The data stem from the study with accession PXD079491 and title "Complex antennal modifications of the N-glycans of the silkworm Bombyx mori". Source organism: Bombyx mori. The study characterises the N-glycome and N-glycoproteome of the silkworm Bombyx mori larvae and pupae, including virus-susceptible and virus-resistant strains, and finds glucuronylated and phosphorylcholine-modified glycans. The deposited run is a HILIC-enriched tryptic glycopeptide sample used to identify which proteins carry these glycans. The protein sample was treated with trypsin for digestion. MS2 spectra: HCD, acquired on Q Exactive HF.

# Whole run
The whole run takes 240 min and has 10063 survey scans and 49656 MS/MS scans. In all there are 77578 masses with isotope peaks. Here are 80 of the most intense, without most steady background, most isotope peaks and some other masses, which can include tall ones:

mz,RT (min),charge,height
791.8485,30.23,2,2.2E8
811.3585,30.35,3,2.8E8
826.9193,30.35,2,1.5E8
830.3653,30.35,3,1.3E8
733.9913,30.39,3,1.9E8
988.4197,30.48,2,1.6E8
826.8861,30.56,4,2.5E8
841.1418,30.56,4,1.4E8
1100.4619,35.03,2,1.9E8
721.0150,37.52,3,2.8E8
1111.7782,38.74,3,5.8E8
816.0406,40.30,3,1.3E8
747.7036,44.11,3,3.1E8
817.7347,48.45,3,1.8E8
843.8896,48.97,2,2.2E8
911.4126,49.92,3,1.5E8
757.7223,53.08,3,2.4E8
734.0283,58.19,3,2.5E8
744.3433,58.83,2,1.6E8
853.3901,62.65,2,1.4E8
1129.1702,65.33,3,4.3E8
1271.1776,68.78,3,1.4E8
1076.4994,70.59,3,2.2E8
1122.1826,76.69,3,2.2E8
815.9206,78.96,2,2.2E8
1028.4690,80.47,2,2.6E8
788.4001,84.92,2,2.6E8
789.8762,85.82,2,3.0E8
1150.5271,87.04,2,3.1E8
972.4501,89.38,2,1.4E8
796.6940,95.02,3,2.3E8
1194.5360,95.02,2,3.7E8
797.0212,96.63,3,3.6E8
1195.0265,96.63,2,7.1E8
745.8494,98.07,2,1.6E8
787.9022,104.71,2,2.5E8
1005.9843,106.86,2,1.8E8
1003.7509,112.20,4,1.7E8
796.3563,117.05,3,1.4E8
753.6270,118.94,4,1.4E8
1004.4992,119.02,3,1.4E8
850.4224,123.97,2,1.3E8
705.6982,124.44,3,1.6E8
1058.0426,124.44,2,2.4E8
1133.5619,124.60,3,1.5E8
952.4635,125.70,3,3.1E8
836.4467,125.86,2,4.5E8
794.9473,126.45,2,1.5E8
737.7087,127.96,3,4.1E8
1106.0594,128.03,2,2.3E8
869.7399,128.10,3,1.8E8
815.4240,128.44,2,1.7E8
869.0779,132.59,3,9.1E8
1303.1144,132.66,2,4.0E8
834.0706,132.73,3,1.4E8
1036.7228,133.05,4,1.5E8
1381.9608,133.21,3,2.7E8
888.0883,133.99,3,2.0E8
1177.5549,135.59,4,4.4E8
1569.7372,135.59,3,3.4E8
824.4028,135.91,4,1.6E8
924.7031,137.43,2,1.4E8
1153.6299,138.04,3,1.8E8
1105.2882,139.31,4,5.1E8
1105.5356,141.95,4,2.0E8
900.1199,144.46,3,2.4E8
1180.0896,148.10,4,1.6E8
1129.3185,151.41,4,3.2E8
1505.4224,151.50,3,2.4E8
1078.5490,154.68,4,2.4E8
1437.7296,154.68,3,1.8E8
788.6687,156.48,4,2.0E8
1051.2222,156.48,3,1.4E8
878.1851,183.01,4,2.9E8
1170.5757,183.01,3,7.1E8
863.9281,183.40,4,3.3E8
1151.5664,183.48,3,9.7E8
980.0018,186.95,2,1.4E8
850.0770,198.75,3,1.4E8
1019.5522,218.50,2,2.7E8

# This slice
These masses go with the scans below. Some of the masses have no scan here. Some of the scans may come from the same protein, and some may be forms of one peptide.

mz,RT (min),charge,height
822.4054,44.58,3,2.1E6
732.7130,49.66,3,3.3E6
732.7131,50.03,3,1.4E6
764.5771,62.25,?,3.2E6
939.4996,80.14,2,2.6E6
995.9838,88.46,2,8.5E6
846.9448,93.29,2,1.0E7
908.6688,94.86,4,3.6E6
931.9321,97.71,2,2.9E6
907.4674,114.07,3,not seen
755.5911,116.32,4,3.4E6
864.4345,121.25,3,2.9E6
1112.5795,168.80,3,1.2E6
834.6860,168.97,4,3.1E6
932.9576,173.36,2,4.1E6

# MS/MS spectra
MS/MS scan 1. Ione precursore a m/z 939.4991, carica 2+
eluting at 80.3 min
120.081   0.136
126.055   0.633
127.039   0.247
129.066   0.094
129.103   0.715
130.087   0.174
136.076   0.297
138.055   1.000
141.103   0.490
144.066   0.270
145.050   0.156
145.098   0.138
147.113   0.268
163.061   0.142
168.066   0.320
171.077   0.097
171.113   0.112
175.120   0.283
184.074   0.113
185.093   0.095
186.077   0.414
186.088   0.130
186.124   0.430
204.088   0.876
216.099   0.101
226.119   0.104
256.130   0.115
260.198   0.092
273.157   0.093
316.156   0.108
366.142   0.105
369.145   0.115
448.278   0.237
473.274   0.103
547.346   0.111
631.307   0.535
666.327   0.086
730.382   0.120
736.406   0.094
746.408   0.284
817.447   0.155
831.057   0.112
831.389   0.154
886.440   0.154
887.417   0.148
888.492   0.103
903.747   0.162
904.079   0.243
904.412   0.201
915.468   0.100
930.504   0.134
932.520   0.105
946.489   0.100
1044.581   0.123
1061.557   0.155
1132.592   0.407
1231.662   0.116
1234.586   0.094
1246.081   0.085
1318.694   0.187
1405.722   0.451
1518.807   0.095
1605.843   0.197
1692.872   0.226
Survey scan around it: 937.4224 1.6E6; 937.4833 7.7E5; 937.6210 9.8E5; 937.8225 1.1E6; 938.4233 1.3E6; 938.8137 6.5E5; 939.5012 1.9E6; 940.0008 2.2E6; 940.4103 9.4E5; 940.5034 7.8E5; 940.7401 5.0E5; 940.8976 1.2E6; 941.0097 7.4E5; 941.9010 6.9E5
ID: [+57.0215]-KSSISSVAEQQEVSTLK [80%]; else K[+57.0215]SSISSVAEQQEVSTLK [10%]
From: Hemolin (A0A8R2M820)
Peak identities, assuming the first: 147.113 y1, 260.198 y2, 448.278 y4, 547.346 y5, 1061.557 y9, 1132.592 y10, 1231.662 y11, 1318.694 y12, 1405.722 y13, 1518.807 y14, 1605.843 y15, 1692.872 y16, 186.124 b1, 273.157 b2, 473.274 b4, 746.408 b7, 817.447 b8, 946.489 b9, 666.327 b12++, 129.103 y1-H2O, 130.087 y1-NH3, 256.130 b2-NH3

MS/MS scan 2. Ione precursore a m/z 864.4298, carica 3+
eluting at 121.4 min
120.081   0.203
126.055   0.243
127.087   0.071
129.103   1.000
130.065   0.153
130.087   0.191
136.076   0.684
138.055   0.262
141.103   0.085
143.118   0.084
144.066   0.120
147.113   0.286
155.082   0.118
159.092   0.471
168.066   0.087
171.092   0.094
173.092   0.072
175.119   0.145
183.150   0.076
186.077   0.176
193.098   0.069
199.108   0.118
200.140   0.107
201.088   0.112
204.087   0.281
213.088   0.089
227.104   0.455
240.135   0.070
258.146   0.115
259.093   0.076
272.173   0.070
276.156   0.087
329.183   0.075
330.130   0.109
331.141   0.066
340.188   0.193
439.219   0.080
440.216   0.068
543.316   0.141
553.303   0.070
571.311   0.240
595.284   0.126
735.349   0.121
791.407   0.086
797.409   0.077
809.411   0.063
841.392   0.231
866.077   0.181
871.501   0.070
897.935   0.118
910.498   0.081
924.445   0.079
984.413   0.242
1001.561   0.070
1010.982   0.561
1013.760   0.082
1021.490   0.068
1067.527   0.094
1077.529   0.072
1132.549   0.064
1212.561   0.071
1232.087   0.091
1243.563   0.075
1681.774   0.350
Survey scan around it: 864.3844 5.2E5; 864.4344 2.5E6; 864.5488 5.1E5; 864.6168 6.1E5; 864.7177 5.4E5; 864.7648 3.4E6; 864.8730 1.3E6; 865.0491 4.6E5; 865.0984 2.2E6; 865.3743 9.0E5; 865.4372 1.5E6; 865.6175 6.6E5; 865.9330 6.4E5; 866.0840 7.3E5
ID: KAEELPEIPDYERPDLEQYEK [99%]
From: Hemolin (A0A8R2M820)
Peak identities: 147.113 y1, 276.156 y2, 439.219 y3, 809.411 y6, 1021.490 y8, 735.349 y11++, 1681.774 y13, 841.392 y13++, 897.935 y14++, 1010.982 y16++, 1067.527 y17++, 1232.087 y20++, 200.140 b2, 329.183 b3, 571.311 b5, 797.409 b7, 910.498 b8, 129.103 y1-H2O, 130.087 y1-NH3, 258.146 y2-H2O, 440.216 b4-H2O, 553.303 b5-H2O, 543.316 a5, 330.130 AEE internal, 340.188 ELP internal, 136.076 immonium Y

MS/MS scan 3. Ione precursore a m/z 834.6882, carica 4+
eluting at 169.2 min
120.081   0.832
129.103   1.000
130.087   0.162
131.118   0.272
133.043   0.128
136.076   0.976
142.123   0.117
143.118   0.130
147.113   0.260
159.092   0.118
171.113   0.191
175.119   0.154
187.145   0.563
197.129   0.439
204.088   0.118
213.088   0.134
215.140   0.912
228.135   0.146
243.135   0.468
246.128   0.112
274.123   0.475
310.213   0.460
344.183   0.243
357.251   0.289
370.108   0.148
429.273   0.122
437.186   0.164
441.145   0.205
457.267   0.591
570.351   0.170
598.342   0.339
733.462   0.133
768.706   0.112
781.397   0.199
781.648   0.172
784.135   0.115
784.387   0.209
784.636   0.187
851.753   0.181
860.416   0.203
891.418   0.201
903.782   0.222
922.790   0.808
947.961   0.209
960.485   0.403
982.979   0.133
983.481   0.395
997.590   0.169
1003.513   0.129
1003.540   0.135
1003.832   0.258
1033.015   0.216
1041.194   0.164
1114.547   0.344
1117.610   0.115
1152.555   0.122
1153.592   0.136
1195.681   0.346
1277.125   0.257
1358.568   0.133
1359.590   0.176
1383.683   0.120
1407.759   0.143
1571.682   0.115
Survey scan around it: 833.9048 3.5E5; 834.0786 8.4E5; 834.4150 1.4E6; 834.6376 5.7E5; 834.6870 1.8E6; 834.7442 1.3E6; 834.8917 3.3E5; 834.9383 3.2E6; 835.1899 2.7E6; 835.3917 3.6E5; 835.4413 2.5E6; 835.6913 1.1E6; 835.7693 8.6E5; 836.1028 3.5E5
ID: ITLEIGGVSC[+57.0215]SAFLHVDEPDPTYTFTKPLK [90%]
From: Hemolin (A0A8R2M820)
Peak identities: 147.113 y1, 357.251 y3, 733.462 y6, 1195.681 y10, 598.342 y10++, 1407.759 y12, 1153.592 y20++, 1277.125 y22++, 851.753 y22+++, 903.782 y24+++, 1383.683 y25++, 922.790 y25+++, 960.485 y26+++, 1041.194 y28+++, 215.140 b2, 457.267 b4, 570.351 b5, 129.103 y1-H2O, 130.087 y1-NH3, 197.129 b2-H2O, 310.213 b3-H2O, 187.145 a2, 429.273 a4, 143.118 IG-CO internal, 171.113 IG internal, 213.088 PD internal, 228.135 IGG internal, 243.135 LE internal, 344.183 TLE internal, 120.081 immonium F, 133.043 immonium C(cam), 136.076 immonium Y

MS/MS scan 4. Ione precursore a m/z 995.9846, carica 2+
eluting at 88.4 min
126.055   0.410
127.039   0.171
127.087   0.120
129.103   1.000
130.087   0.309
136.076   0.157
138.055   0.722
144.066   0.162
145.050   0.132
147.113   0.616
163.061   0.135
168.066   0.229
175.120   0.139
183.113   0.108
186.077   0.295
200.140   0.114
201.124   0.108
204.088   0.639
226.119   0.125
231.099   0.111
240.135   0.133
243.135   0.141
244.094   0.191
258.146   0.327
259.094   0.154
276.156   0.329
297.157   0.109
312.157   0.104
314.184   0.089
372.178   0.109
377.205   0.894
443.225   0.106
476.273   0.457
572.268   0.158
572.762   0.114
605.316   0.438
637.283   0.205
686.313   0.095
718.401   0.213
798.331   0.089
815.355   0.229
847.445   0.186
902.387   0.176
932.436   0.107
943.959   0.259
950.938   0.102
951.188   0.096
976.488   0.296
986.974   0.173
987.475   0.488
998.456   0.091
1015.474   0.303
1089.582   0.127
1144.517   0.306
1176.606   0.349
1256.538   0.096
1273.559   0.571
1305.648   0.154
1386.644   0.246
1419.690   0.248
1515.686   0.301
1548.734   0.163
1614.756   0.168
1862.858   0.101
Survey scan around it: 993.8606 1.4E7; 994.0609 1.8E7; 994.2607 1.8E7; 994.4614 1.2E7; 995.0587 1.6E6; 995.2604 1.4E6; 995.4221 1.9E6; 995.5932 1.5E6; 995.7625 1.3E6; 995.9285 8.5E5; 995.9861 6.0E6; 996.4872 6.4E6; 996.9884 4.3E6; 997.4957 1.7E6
ID: KANEENESIEEIEVTEK [99%]
From: Hemolin (A0A8R2M820)
Peak identities: 147.113 y1, 276.156 y2, 377.205 y3, 476.273 y4, 605.316 y5, 718.401 y6, 847.445 y7, 976.488 y8, 1089.582 y9, 1176.606 y10, 1305.648 y11, 1419.690 y12, 1548.734 y13, 1862.858 y16, 200.140 b2, 314.184 b3, 443.225 b4, 572.268 b5, 686.313 b6, 815.355 b7, 902.387 b8, 1015.474 b9, 1144.517 b10, 572.762 b10++, 1273.559 b11, 637.283 b11++, 1386.644 b12, 1515.686 b13, 1614.756 b14, 129.103 y1-H2O, 130.087 y1-NH3, 258.146 y2-H2O, 183.113 b2-NH3, 297.157 b3-NH3, 798.331 b7-NH3, 1256.538 b11-NH3, 986.974 parent-H2O++, 987.475 parent-NH3++, 201.124 SI internal, 231.099 TE internal, 243.135 IE internal, 244.094 NE internal, 259.094 EE internal, 372.178 IEE internal

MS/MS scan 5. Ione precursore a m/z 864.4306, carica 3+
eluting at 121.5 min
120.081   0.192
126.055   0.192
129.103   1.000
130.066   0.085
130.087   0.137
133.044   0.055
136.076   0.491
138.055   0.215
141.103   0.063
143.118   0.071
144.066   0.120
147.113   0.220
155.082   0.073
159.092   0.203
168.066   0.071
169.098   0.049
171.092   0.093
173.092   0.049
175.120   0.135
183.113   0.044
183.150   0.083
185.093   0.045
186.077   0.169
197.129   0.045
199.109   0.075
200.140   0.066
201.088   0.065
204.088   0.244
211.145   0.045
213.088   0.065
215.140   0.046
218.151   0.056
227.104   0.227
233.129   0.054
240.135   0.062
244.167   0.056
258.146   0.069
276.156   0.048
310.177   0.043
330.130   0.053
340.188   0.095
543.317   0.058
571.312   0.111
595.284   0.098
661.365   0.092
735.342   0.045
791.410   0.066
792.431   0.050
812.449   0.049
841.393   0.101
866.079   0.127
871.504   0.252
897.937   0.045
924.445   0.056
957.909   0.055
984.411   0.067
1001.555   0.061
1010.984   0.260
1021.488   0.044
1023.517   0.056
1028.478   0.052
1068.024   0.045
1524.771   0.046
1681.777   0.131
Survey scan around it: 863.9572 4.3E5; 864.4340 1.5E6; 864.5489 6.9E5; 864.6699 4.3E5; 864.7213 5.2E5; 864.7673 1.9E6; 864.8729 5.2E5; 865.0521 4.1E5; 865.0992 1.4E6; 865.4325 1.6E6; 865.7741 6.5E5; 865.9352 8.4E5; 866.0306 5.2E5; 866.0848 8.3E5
Same precursor as scan 2 and at about the same time. Recurring here: that scan's b5, y1, y2, y8, y13, y13++, y14++ and y16++.
ID: KAEELPEIPDYERPDLEQYEK [90%]
From: Hemolin (A0A8R2M820)
Peak identities: 147.113 y1, 276.156 y2, 1021.488 y8, 1681.777 y13, 841.393 y13++, 897.937 y14++, 1010.984 y16++, 200.140 b2, 571.312 b5, 129.103 y1-H2O, 130.087 y1-NH3, 258.146 y2-H2O, 183.113 b2-NH3, 1068.024 b18-H2O++, 543.317 a5, 330.130 AEE internal, 340.188 ELP internal, 136.076 immonium Y

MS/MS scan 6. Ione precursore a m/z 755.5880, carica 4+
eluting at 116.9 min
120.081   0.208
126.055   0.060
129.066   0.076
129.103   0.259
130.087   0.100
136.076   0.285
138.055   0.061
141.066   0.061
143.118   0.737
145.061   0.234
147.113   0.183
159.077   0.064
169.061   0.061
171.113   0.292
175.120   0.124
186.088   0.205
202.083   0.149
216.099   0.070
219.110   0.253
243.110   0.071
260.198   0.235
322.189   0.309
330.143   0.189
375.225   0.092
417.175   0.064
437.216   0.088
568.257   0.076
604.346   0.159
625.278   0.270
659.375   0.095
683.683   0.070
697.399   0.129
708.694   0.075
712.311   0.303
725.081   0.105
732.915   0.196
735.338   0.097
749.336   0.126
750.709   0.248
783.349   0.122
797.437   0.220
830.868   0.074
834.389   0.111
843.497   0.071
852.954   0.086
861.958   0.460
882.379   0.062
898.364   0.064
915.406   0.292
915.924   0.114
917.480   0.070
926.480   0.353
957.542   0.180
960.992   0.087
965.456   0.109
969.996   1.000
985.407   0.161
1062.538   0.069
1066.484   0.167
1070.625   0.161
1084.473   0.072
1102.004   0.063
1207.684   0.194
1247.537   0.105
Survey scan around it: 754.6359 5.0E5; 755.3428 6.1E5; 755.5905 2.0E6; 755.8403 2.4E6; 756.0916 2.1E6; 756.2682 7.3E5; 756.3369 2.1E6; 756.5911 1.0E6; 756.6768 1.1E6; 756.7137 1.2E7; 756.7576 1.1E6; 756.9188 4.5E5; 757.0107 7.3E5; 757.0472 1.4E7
ID: AVVSNIH[+57.0215]GEDSAEMQFYVSDASGMDFR [25%]; else [+57.0215]-AVVSNIHGEDSAEMQFYVSDASGMDFR [10%]
From: Hemolin (A0A8R2M820), if the peptide is right
Peak identities, assuming the first: 175.120 y1, 322.189 y2, 437.216 y3, 219.110 y3++, 568.257 y4, 625.278 y5, 712.311 y6, 783.349 y7, 985.407 y9, 1084.473 y10, 1247.537 y11, 171.113 b2, 749.336 b14++, 143.118 a2, 216.099 ASG internal, 120.081 immonium F, 136.076 immonium Y

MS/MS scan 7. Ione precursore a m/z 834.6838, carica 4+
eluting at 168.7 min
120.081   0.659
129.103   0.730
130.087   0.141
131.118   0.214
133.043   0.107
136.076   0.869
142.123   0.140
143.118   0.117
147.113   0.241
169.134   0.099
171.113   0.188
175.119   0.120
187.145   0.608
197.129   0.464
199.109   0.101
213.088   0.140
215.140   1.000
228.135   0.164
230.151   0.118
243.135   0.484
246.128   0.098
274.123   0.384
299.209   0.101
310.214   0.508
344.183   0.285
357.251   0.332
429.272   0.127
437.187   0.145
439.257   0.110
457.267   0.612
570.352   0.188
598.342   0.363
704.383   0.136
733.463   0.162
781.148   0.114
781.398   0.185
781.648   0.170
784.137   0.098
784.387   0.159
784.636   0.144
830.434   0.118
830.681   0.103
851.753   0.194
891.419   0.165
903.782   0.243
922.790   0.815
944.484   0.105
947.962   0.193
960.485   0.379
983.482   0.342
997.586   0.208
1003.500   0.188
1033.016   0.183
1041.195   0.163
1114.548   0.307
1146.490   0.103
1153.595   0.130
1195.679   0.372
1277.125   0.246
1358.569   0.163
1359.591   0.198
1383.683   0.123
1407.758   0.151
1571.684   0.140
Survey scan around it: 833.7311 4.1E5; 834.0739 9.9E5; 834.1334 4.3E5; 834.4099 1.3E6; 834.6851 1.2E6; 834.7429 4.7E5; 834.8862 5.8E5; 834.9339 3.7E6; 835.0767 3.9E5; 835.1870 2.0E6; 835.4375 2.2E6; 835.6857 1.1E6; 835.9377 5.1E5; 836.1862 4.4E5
The same precursor as scan 3. The peaks in common include that scan's y20++, y22++, y22+++, y24+++, y25++, y25+++, y26+++ and y28+++.
ID: ITLEIGGVSC[+57.0215]SAFLHVDEPDPTYTFTKPLK [90%]
From: Hemolin (A0A8R2M820)
Peak identities: 147.113 y1, 357.251 y3, 733.463 y6, 1195.679 y10, 598.342 y10++, 1407.758 y12, 704.383 y12++, 944.484 y16++, 1153.595 y20++, 1277.125 y22++, 851.753 y22+++, 903.782 y24+++, 1383.683 y25++, 922.790 y25+++, 960.485 y26+++, 1003.500 y27+++, 1041.195 y28+++, 781.148 y28++++, 215.140 b2, 457.267 b4, 570.352 b5, 129.103 y1-H2O, 130.087 y1-NH3, 197.129 b2-H2O, 310.214 b3-H2O, 439.257 b4-H2O, 187.145 a2, 429.272 a4, 143.118 IG-CO internal, 171.113 IG internal, 199.109 PT internal, 213.088 PD internal, 228.135 IGG internal, 230.151 TK internal, 243.135 LE internal, 344.183 TLE internal, 120.081 immonium F, 133.043 immonium C(cam), 136.076 immonium Y, 781.398 y28++++ isotope, 781.648 y28++++ 2nd isotope

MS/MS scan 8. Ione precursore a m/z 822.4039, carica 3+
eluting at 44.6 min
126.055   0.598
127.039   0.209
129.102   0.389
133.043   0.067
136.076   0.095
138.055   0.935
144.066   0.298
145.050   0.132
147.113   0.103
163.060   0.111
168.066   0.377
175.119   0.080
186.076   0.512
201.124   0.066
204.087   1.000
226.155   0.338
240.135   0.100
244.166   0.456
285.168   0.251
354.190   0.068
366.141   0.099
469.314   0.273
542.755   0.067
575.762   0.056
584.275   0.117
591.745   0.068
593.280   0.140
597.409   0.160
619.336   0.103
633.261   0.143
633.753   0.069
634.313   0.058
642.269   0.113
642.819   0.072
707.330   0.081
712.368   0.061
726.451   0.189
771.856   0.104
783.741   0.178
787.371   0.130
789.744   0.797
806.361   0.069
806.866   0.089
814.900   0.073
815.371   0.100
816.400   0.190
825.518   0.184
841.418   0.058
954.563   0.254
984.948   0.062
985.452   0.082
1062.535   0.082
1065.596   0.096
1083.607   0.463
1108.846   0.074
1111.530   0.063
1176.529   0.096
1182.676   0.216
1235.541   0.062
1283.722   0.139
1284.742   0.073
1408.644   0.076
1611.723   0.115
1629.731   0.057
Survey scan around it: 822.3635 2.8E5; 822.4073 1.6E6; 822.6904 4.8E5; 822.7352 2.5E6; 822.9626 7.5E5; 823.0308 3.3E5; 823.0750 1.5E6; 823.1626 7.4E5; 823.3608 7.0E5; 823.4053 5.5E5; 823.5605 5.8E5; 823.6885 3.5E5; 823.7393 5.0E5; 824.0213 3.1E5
ID: RQS[+79.9663]KTEENETVEEVEKPKPK [85%]; else RQSKT[+79.9663]EENETVEEVEKPKPK [10%]
From: Hemolin (A0A8R2M820)
Peak identities, assuming the first: 147.113 y1, 244.166 y2, 469.314 y4, 597.409 y5, 726.451 y6, 825.518 y7, 954.563 y8, 1083.607 y9, 1182.676 y10, 1283.722 y11, 285.168 b2, 591.745 b9++, 642.269 b10++, 1111.530 b18++, 129.102 y1-H2O, 226.155 y2-H2O, 1065.596 y9-H2O, 354.190 b3-H3PO4, 712.368 b6-H3PO4, 841.418 b7-H3PO4, 542.755 b9-H3PO4++, 593.280 b10-H3PO4++, 633.261 b10-H2O++, 633.753 b10-NH3++, 642.819 b11-H3PO4++, 707.330 b12-H3PO4++, 771.856 b13-H3PO4++, 1062.535 b18-H3PO4++, 789.744 parent-H3PO4+++, 816.400 parent-H2O+++, 201.124 TV internal

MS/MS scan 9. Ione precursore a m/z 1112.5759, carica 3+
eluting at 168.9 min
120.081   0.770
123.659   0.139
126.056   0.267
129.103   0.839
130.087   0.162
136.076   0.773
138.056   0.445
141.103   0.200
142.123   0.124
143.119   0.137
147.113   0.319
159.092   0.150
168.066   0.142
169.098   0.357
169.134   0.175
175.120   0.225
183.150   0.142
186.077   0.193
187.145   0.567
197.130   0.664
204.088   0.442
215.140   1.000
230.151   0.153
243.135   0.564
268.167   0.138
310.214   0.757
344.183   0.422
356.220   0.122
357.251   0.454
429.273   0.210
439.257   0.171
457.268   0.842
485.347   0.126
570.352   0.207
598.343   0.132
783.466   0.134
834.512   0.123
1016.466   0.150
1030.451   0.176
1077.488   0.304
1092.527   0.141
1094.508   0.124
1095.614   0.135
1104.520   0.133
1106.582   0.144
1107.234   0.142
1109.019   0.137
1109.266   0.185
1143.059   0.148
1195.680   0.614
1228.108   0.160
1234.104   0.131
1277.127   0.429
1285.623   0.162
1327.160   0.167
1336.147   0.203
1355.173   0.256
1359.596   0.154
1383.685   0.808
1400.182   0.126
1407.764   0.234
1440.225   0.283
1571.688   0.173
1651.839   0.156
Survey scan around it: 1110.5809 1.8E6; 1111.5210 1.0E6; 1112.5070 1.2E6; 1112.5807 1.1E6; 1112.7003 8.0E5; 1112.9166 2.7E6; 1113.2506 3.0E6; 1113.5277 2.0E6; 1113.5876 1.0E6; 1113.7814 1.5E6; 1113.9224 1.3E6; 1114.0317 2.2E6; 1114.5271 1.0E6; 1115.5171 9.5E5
Same neutral mass as scan 7, at another charge and at about the same time. Recurring here: that scan's b5, y1, y3, y10, y10++, y12, y22++ and y25++.
ID: ITLEIGGVSC[+57.0215]SAFLHVDEPDPTYTFTKPLK [90%]
From: Hemolin (A0A8R2M820)
Peak identities: 147.113 y1, 357.251 y3, 485.347 y4, 834.512 y7, 1195.680 y10, 598.343 y10++, 1407.764 y12, 1651.839 y14, 1277.127 y22++, 1355.173 y24++, 1383.685 y25++, 1440.225 y26++, 215.140 b2, 457.268 b4, 570.352 b5, 783.466 b8, 129.103 y1-H2O, 130.087 y1-NH3, 197.130 b2-H2O, 310.214 b3-H2O, 439.257 b4-H2O, 187.145 a2, 429.273 a4, 230.151 TK internal, 243.135 LE internal, 344.183 TLE internal, 356.220 LEI internal, 120.081 immonium F, 136.076 immonium Y

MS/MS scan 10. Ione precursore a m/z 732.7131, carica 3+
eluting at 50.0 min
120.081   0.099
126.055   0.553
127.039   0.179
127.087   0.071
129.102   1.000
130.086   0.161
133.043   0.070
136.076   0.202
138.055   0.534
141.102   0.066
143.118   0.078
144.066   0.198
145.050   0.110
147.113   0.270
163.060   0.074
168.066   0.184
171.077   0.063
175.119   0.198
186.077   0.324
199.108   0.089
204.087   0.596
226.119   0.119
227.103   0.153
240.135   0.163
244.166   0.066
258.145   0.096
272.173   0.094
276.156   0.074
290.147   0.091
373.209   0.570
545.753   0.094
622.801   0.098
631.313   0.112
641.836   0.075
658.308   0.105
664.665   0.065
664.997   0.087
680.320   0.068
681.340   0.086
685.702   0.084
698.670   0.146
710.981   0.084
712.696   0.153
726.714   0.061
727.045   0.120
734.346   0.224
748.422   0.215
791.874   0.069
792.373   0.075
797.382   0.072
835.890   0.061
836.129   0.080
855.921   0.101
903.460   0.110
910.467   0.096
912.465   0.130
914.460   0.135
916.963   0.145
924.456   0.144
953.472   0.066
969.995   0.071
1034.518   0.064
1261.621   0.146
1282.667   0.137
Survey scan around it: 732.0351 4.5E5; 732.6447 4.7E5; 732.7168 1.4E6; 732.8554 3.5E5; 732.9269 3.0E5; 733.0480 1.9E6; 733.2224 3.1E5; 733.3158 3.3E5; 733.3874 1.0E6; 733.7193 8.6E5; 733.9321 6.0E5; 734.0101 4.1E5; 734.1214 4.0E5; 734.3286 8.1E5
ID: KEGLDDQKPQVDNDKIPEK [99%]
From: Hemolin (A0A8R2M820)
Peak identities: 147.113 y1, 276.156 y2, 373.209 y3, 1282.667 y11, 641.836 y11++, 969.995 y17++, 1034.518 y18++, 258.145 b2, 658.308 b6, 914.460 b8, 791.874 b14++, 855.921 b15++, 912.465 b16++, 129.102 y1-H2O, 130.086 y1-NH3, 240.135 b2-H2O, 903.460 b16-H2O++, 726.714 parent-H2O+++, 727.045 parent-H2O+++ isotope, 792.373 b14++ isotope

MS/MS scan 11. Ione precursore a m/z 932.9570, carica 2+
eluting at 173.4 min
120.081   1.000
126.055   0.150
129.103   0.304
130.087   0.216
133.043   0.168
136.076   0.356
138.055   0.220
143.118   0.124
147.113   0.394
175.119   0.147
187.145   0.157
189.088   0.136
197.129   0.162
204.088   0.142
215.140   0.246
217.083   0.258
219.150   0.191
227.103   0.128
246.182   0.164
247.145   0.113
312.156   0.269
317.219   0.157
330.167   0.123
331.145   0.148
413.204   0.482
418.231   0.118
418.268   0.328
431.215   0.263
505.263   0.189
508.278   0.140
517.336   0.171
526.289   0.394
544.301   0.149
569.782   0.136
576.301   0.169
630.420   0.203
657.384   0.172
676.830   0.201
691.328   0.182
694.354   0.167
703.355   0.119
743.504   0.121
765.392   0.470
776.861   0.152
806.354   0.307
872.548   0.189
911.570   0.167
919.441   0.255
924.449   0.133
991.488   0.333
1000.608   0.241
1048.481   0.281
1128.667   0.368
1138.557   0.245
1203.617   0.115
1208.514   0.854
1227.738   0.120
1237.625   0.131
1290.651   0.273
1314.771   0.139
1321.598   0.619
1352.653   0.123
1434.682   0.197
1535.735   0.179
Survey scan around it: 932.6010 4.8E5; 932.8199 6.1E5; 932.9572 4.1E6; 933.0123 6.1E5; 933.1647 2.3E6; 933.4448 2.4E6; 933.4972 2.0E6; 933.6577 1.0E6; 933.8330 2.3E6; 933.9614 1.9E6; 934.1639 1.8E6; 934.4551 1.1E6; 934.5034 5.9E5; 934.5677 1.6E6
ID: DTITLLC[+57.0215]ELDDASGDVK [99%]
From: Hemolin (A0A8R2M820)
Peak identities: 147.113 y1, 246.182 y2, 418.231 y4, 505.263 y5, 576.301 y6, 691.328 y7, 806.354 y8, 919.441 y9, 1048.481 y10, 1208.514 y11, 1321.598 y12, 1434.682 y13, 1535.735 y14, 217.083 b2, 330.167 b3, 431.215 b4, 544.301 b5, 657.384 b6, 129.103 y1-H2O, 130.087 y1-NH3, 312.156 b3-H2O, 413.204 b4-H2O, 526.289 b5-H2O, 189.088 a2, 187.145 TI-CO internal, 197.129 TI-H2O internal, 215.140 TI internal, 133.043 immonium C(cam)
Apparently also in the isolation window: TAAIHAEAPEFVDMSVQQEILVTGIK, charge 3, m/z 933.16; its peaks: 317.219 y3, 418.268 y4, 517.336 y5, 630.420 y6, 694.354 b7, 743.504 y7, 765.392 b8, 872.548 y8, 991.488 b10, 1000.608 y9, 1128.667 y10, 1138.557 b11, 1227.738 y11, 1237.625 b12, 1314.771 y12, 1352.653 b13

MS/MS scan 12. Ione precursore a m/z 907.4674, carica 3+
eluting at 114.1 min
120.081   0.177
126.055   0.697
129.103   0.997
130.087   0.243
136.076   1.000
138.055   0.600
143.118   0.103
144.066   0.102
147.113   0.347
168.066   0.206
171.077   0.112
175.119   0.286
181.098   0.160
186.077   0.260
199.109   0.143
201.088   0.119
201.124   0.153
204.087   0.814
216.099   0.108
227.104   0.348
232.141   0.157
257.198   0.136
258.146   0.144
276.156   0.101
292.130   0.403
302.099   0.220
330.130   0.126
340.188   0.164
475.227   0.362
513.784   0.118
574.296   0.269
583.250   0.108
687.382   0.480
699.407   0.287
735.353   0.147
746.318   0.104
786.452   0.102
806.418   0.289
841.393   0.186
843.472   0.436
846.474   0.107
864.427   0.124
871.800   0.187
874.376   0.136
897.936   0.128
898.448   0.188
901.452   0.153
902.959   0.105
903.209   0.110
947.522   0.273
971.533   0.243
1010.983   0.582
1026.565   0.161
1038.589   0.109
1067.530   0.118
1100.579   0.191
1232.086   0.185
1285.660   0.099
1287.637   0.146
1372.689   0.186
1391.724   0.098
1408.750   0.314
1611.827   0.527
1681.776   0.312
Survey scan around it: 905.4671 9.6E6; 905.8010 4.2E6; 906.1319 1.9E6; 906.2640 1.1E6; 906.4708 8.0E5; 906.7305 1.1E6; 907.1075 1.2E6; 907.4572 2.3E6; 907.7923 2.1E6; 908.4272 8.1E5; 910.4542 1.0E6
ID: KKAEELPEIPDYERPDLEQYEK with an M+1 precursor [90%]
From: Hemolin (A0A8R2M820)
Peak identities: 147.113 y1, 276.156 y2, 735.353 y11++, 1681.776 y13, 841.393 y13++, 897.936 y14++, 1010.983 y16++, 1067.530 y17++, 1232.086 y20++, 864.427 y21+++, 257.198 b2, 129.103 b2++, 699.407 b6, 1038.589 b9, 130.087 y1-NH3, 258.146 y2-H2O, 901.452 parent-NH3+++, 330.130 AEE internal, 340.188 ELP internal, 136.076 immonium Y

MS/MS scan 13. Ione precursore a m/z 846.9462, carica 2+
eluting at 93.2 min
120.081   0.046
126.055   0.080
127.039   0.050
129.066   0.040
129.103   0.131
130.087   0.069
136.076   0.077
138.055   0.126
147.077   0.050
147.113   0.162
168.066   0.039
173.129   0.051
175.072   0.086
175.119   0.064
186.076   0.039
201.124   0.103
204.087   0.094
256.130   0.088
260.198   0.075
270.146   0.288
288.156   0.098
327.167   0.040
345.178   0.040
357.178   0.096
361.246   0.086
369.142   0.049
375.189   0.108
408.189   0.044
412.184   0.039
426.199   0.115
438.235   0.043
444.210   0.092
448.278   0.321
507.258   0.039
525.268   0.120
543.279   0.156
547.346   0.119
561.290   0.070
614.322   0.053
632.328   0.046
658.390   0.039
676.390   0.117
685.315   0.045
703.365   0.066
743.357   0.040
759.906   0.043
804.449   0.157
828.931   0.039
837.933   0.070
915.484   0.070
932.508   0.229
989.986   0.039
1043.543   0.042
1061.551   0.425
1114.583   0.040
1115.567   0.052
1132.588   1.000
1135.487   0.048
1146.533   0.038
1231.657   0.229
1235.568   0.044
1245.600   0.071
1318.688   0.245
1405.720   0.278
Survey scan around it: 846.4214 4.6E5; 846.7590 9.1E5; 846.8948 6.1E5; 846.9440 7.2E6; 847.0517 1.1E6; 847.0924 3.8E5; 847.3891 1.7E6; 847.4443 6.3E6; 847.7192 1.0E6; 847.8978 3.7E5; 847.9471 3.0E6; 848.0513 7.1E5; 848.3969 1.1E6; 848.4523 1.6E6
ID: SSISSVAEQQEVSTLK [99%]
From: Hemolin (A0A8R2M820)
Peak identities: 147.113 y1, 260.198 y2, 361.246 y3, 448.278 y4, 547.346 y5, 676.390 y6, 804.449 y7, 932.508 y8, 1061.551 y9, 1132.588 y10, 1231.657 y11, 1318.688 y12, 1405.720 y13, 703.365 y13++, 759.906 y14++, 175.072 b2, 288.156 b3, 375.189 b4, 561.290 b6, 632.328 b7, 1146.533 b11, 1245.600 b12, 129.103 y1-H2O, 130.087 y1-NH3, 915.484 y8-NH3, 1043.543 y9-H2O, 1114.583 y10-H2O, 1115.567 y10-NH3, 270.146 b3-H2O, 357.178 b4-H2O, 444.210 b5-H2O, 543.279 b6-H2O, 614.322 b7-H2O, 743.357 b8-H2O, 147.077 a2, 837.933 parent-H2O++, 173.129 SI-CO internal, 201.124 SI internal, 345.178 SSVA internal

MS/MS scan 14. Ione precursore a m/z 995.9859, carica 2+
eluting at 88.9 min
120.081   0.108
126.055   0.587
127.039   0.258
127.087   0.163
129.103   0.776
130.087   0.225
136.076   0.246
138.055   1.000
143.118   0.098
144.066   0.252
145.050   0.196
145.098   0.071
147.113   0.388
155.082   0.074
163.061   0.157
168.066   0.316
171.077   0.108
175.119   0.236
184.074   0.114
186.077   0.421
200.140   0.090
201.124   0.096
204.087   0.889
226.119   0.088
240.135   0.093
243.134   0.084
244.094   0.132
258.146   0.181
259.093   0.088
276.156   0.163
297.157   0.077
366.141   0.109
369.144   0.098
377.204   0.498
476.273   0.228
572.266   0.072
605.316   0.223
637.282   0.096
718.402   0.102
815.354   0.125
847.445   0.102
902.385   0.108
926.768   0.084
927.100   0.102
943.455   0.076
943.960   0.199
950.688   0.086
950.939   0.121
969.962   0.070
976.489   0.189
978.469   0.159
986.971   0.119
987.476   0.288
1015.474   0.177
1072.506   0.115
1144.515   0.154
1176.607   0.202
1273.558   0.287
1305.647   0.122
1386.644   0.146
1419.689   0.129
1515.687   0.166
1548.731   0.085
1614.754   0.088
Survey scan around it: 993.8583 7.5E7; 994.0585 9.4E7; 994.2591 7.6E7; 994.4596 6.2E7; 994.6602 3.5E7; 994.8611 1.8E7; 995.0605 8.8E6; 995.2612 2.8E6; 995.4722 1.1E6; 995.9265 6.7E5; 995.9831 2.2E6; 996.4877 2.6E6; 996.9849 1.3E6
The same precursor as scan 4. Recurring here: scan 4's y5, y6, y7, y8, y10, y11, y12 and y13.
ID: KANEENESIEEIEVTEK [99%]
From: Hemolin (A0A8R2M820)
Peak identities: 147.113 y1, 276.156 y2, 377.204 y3, 476.273 y4, 605.316 y5, 718.402 y6, 847.445 y7, 976.489 y8, 1176.607 y10, 1305.647 y11, 1419.689 y12, 1548.731 y13, 200.140 b2, 572.266 b5, 815.354 b7, 902.385 b8, 1015.474 b9, 1144.515 b10, 1273.558 b11, 637.282 b11++, 1386.644 b12, 1515.687 b13, 1614.754 b14, 129.103 y1-H2O, 130.087 y1-NH3, 258.146 y2-H2O, 297.157 b3-NH3, 986.971 parent-H2O++, 987.476 parent-NH3++

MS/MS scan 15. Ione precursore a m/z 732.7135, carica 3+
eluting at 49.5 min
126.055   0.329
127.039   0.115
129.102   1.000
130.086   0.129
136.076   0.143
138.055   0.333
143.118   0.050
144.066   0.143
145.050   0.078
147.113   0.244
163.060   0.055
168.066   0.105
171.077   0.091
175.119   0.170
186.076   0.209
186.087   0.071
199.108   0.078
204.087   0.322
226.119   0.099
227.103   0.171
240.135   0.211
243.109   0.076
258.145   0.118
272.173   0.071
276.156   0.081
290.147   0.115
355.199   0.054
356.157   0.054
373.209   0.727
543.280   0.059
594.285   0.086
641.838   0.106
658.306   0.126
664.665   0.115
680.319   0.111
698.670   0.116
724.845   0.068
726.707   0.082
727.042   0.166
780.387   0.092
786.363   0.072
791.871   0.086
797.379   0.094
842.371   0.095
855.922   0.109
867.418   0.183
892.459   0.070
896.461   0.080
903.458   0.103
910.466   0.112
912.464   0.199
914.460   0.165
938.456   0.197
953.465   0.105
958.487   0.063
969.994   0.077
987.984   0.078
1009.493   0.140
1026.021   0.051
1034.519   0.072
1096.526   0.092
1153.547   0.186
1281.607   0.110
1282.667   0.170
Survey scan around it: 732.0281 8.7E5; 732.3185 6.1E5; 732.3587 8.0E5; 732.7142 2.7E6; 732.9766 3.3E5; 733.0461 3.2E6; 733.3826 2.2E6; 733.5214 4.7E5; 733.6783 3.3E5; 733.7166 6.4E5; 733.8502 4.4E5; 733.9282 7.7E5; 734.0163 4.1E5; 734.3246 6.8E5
Same precursor as scan 10. The peaks in common include scan 10's b16++, y1, y2, y3, y11, y11++, y17++ and y18++.
ID: KEGLDDQKPQVDNDKIPEK [99%]
From: Hemolin (A0A8R2M820)
Peak identities: 147.113 y1, 276.156 y2, 373.209 y3, 958.487 y8, 1282.667 y11, 641.838 y11++, 969.994 y17++, 1034.519 y18++, 258.145 b2, 543.280 b5, 658.306 b6, 786.363 b7, 914.460 b8, 791.871 b14++, 855.922 b15++, 912.464 b16++, 129.102 y1-H2O, 130.086 y1-NH3, 355.199 y3-H2O, 240.135 b2-H2O, 903.458 b16-H2O++, 726.707 parent-H2O+++, 727.042 parent-NH3+++

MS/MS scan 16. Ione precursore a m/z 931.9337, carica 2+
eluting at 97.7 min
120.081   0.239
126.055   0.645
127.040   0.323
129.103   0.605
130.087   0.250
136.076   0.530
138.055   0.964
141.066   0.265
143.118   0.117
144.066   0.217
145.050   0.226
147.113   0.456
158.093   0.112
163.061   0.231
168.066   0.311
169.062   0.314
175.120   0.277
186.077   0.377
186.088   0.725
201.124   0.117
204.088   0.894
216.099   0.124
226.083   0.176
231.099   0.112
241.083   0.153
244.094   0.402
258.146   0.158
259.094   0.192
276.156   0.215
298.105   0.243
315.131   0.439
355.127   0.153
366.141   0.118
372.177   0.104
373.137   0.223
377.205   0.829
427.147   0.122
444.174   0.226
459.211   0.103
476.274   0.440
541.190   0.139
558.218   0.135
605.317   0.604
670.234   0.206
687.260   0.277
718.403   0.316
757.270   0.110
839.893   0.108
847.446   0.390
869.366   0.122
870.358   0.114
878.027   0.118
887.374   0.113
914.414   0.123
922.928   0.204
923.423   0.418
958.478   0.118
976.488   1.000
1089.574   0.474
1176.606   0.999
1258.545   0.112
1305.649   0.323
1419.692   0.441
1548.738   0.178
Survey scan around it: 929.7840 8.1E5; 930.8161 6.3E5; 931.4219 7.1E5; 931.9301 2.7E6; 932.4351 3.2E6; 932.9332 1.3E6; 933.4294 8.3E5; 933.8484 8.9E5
Relative to scan 4, this peptide measures about 128.10 Da lighter. Shared peaks include that scan's y6, y7, y8, y9, y10, y11, y12 and y13. Moved by the same mass: scan 4's b3 to 186.088 (b2 here), b4 to 315.131 (b3 here), b5 to 444.174 (b4 here), b6 to 558.218 (b5 here), b7 to 687.260 (b6 here).
ID: ANEENESIEEIEVTEK [99%]
From: Hemolin (A0A8R2M820)
Peak identities: 147.113 y1, 276.156 y2, 377.205 y3, 476.274 y4, 605.317 y5, 718.403 y6, 847.446 y7, 976.488 y8, 1089.574 y9, 1176.606 y10, 1305.649 y11, 1419.692 y12, 1548.738 y13, 186.088 b2, 315.131 b3, 444.174 b4, 558.218 b5, 687.260 b6, 887.374 b8, 1258.545 b11, 129.103 y1-H2O, 130.087 y1-NH3, 258.146 y2-H2O, 958.478 y8-H2O, 169.062 b2-NH3, 298.105 b3-NH3, 427.147 b4-NH3, 541.190 b5-NH3, 670.234 b6-NH3, 757.270 b7-NH3, 869.366 b8-H2O, 870.358 b8-NH3, 158.093 a2, 922.928 parent-H2O++, 923.423 parent-NH3++, 201.124 SI internal, 216.099 NE-CO internal, 226.083 NE-H2O internal, 231.099 TE internal, 241.083 EE-H2O internal, 244.094 NE internal, 259.094 EE internal, 355.127 NEE-H2O internal, 372.177 IEE internal, 373.137 NEE internal, 459.211 ESIE internal

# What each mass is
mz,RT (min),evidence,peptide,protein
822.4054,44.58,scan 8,RQS[+79.9663]KTEENETVEEVEKPKPK (site uncertain),Hemolin (A0A8R2M820)
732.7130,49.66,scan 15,KEGLDDQKPQVDNDKIPEK,Hemolin (A0A8R2M820)
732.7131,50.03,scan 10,KEGLDDQKPQVDNDKIPEK,Hemolin (A0A8R2M820)
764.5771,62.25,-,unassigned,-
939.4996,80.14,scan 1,[+57.0215]-KSSISSVAEQQEVSTLK (site uncertain),Hemolin (A0A8R2M820)
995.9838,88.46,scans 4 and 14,KANEENESIEEIEVTEK,Hemolin (A0A8R2M820)
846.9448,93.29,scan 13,SSISSVAEQQEVSTLK,Hemolin (A0A8R2M820)
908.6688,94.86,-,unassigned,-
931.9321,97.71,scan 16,ANEENESIEEIEVTEK,Hemolin (A0A8R2M820)
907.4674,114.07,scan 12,KKAEELPEIPDYERPDLEQYEK with an M+1 precursor,Hemolin (A0A8R2M820)
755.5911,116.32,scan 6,AVVSNIH[+57.0215]GEDSAEMQFYVSDASGMDFR (only a guess),"Hemolin (A0A8R2M820), if the peptide is right"
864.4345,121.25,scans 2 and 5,KAEELPEIPDYERPDLEQYEK,Hemolin (A0A8R2M820)
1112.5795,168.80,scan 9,ITLEIGGVSC[+57.0215]SAFLHVDEPDPTYTFTKPLK,Hemolin (A0A8R2M820)
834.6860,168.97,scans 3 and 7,ITLEIGGVSC[+57.0215]SAFLHVDEPDPTYTFTKPLK,Hemolin (A0A8R2M820)
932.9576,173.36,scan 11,DTITLLC[+57.0215]ELDDASGDVK,Hemolin (A0A8R2M820)

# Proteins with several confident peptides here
- Scans 1, 2, 3, 4, 5, 7, 8, 9, 10, 11, 12, 13, 14, 15 and 16: 10 peptides of Hemolin (A0A8R2M820). These scans cover residues 1647-1663, 1742-1761, 1777-1793, 2059-2077, 2231-2252, 2675-2704 and 2805-2821 of its 9878 residues. Scan 6 may belong here too.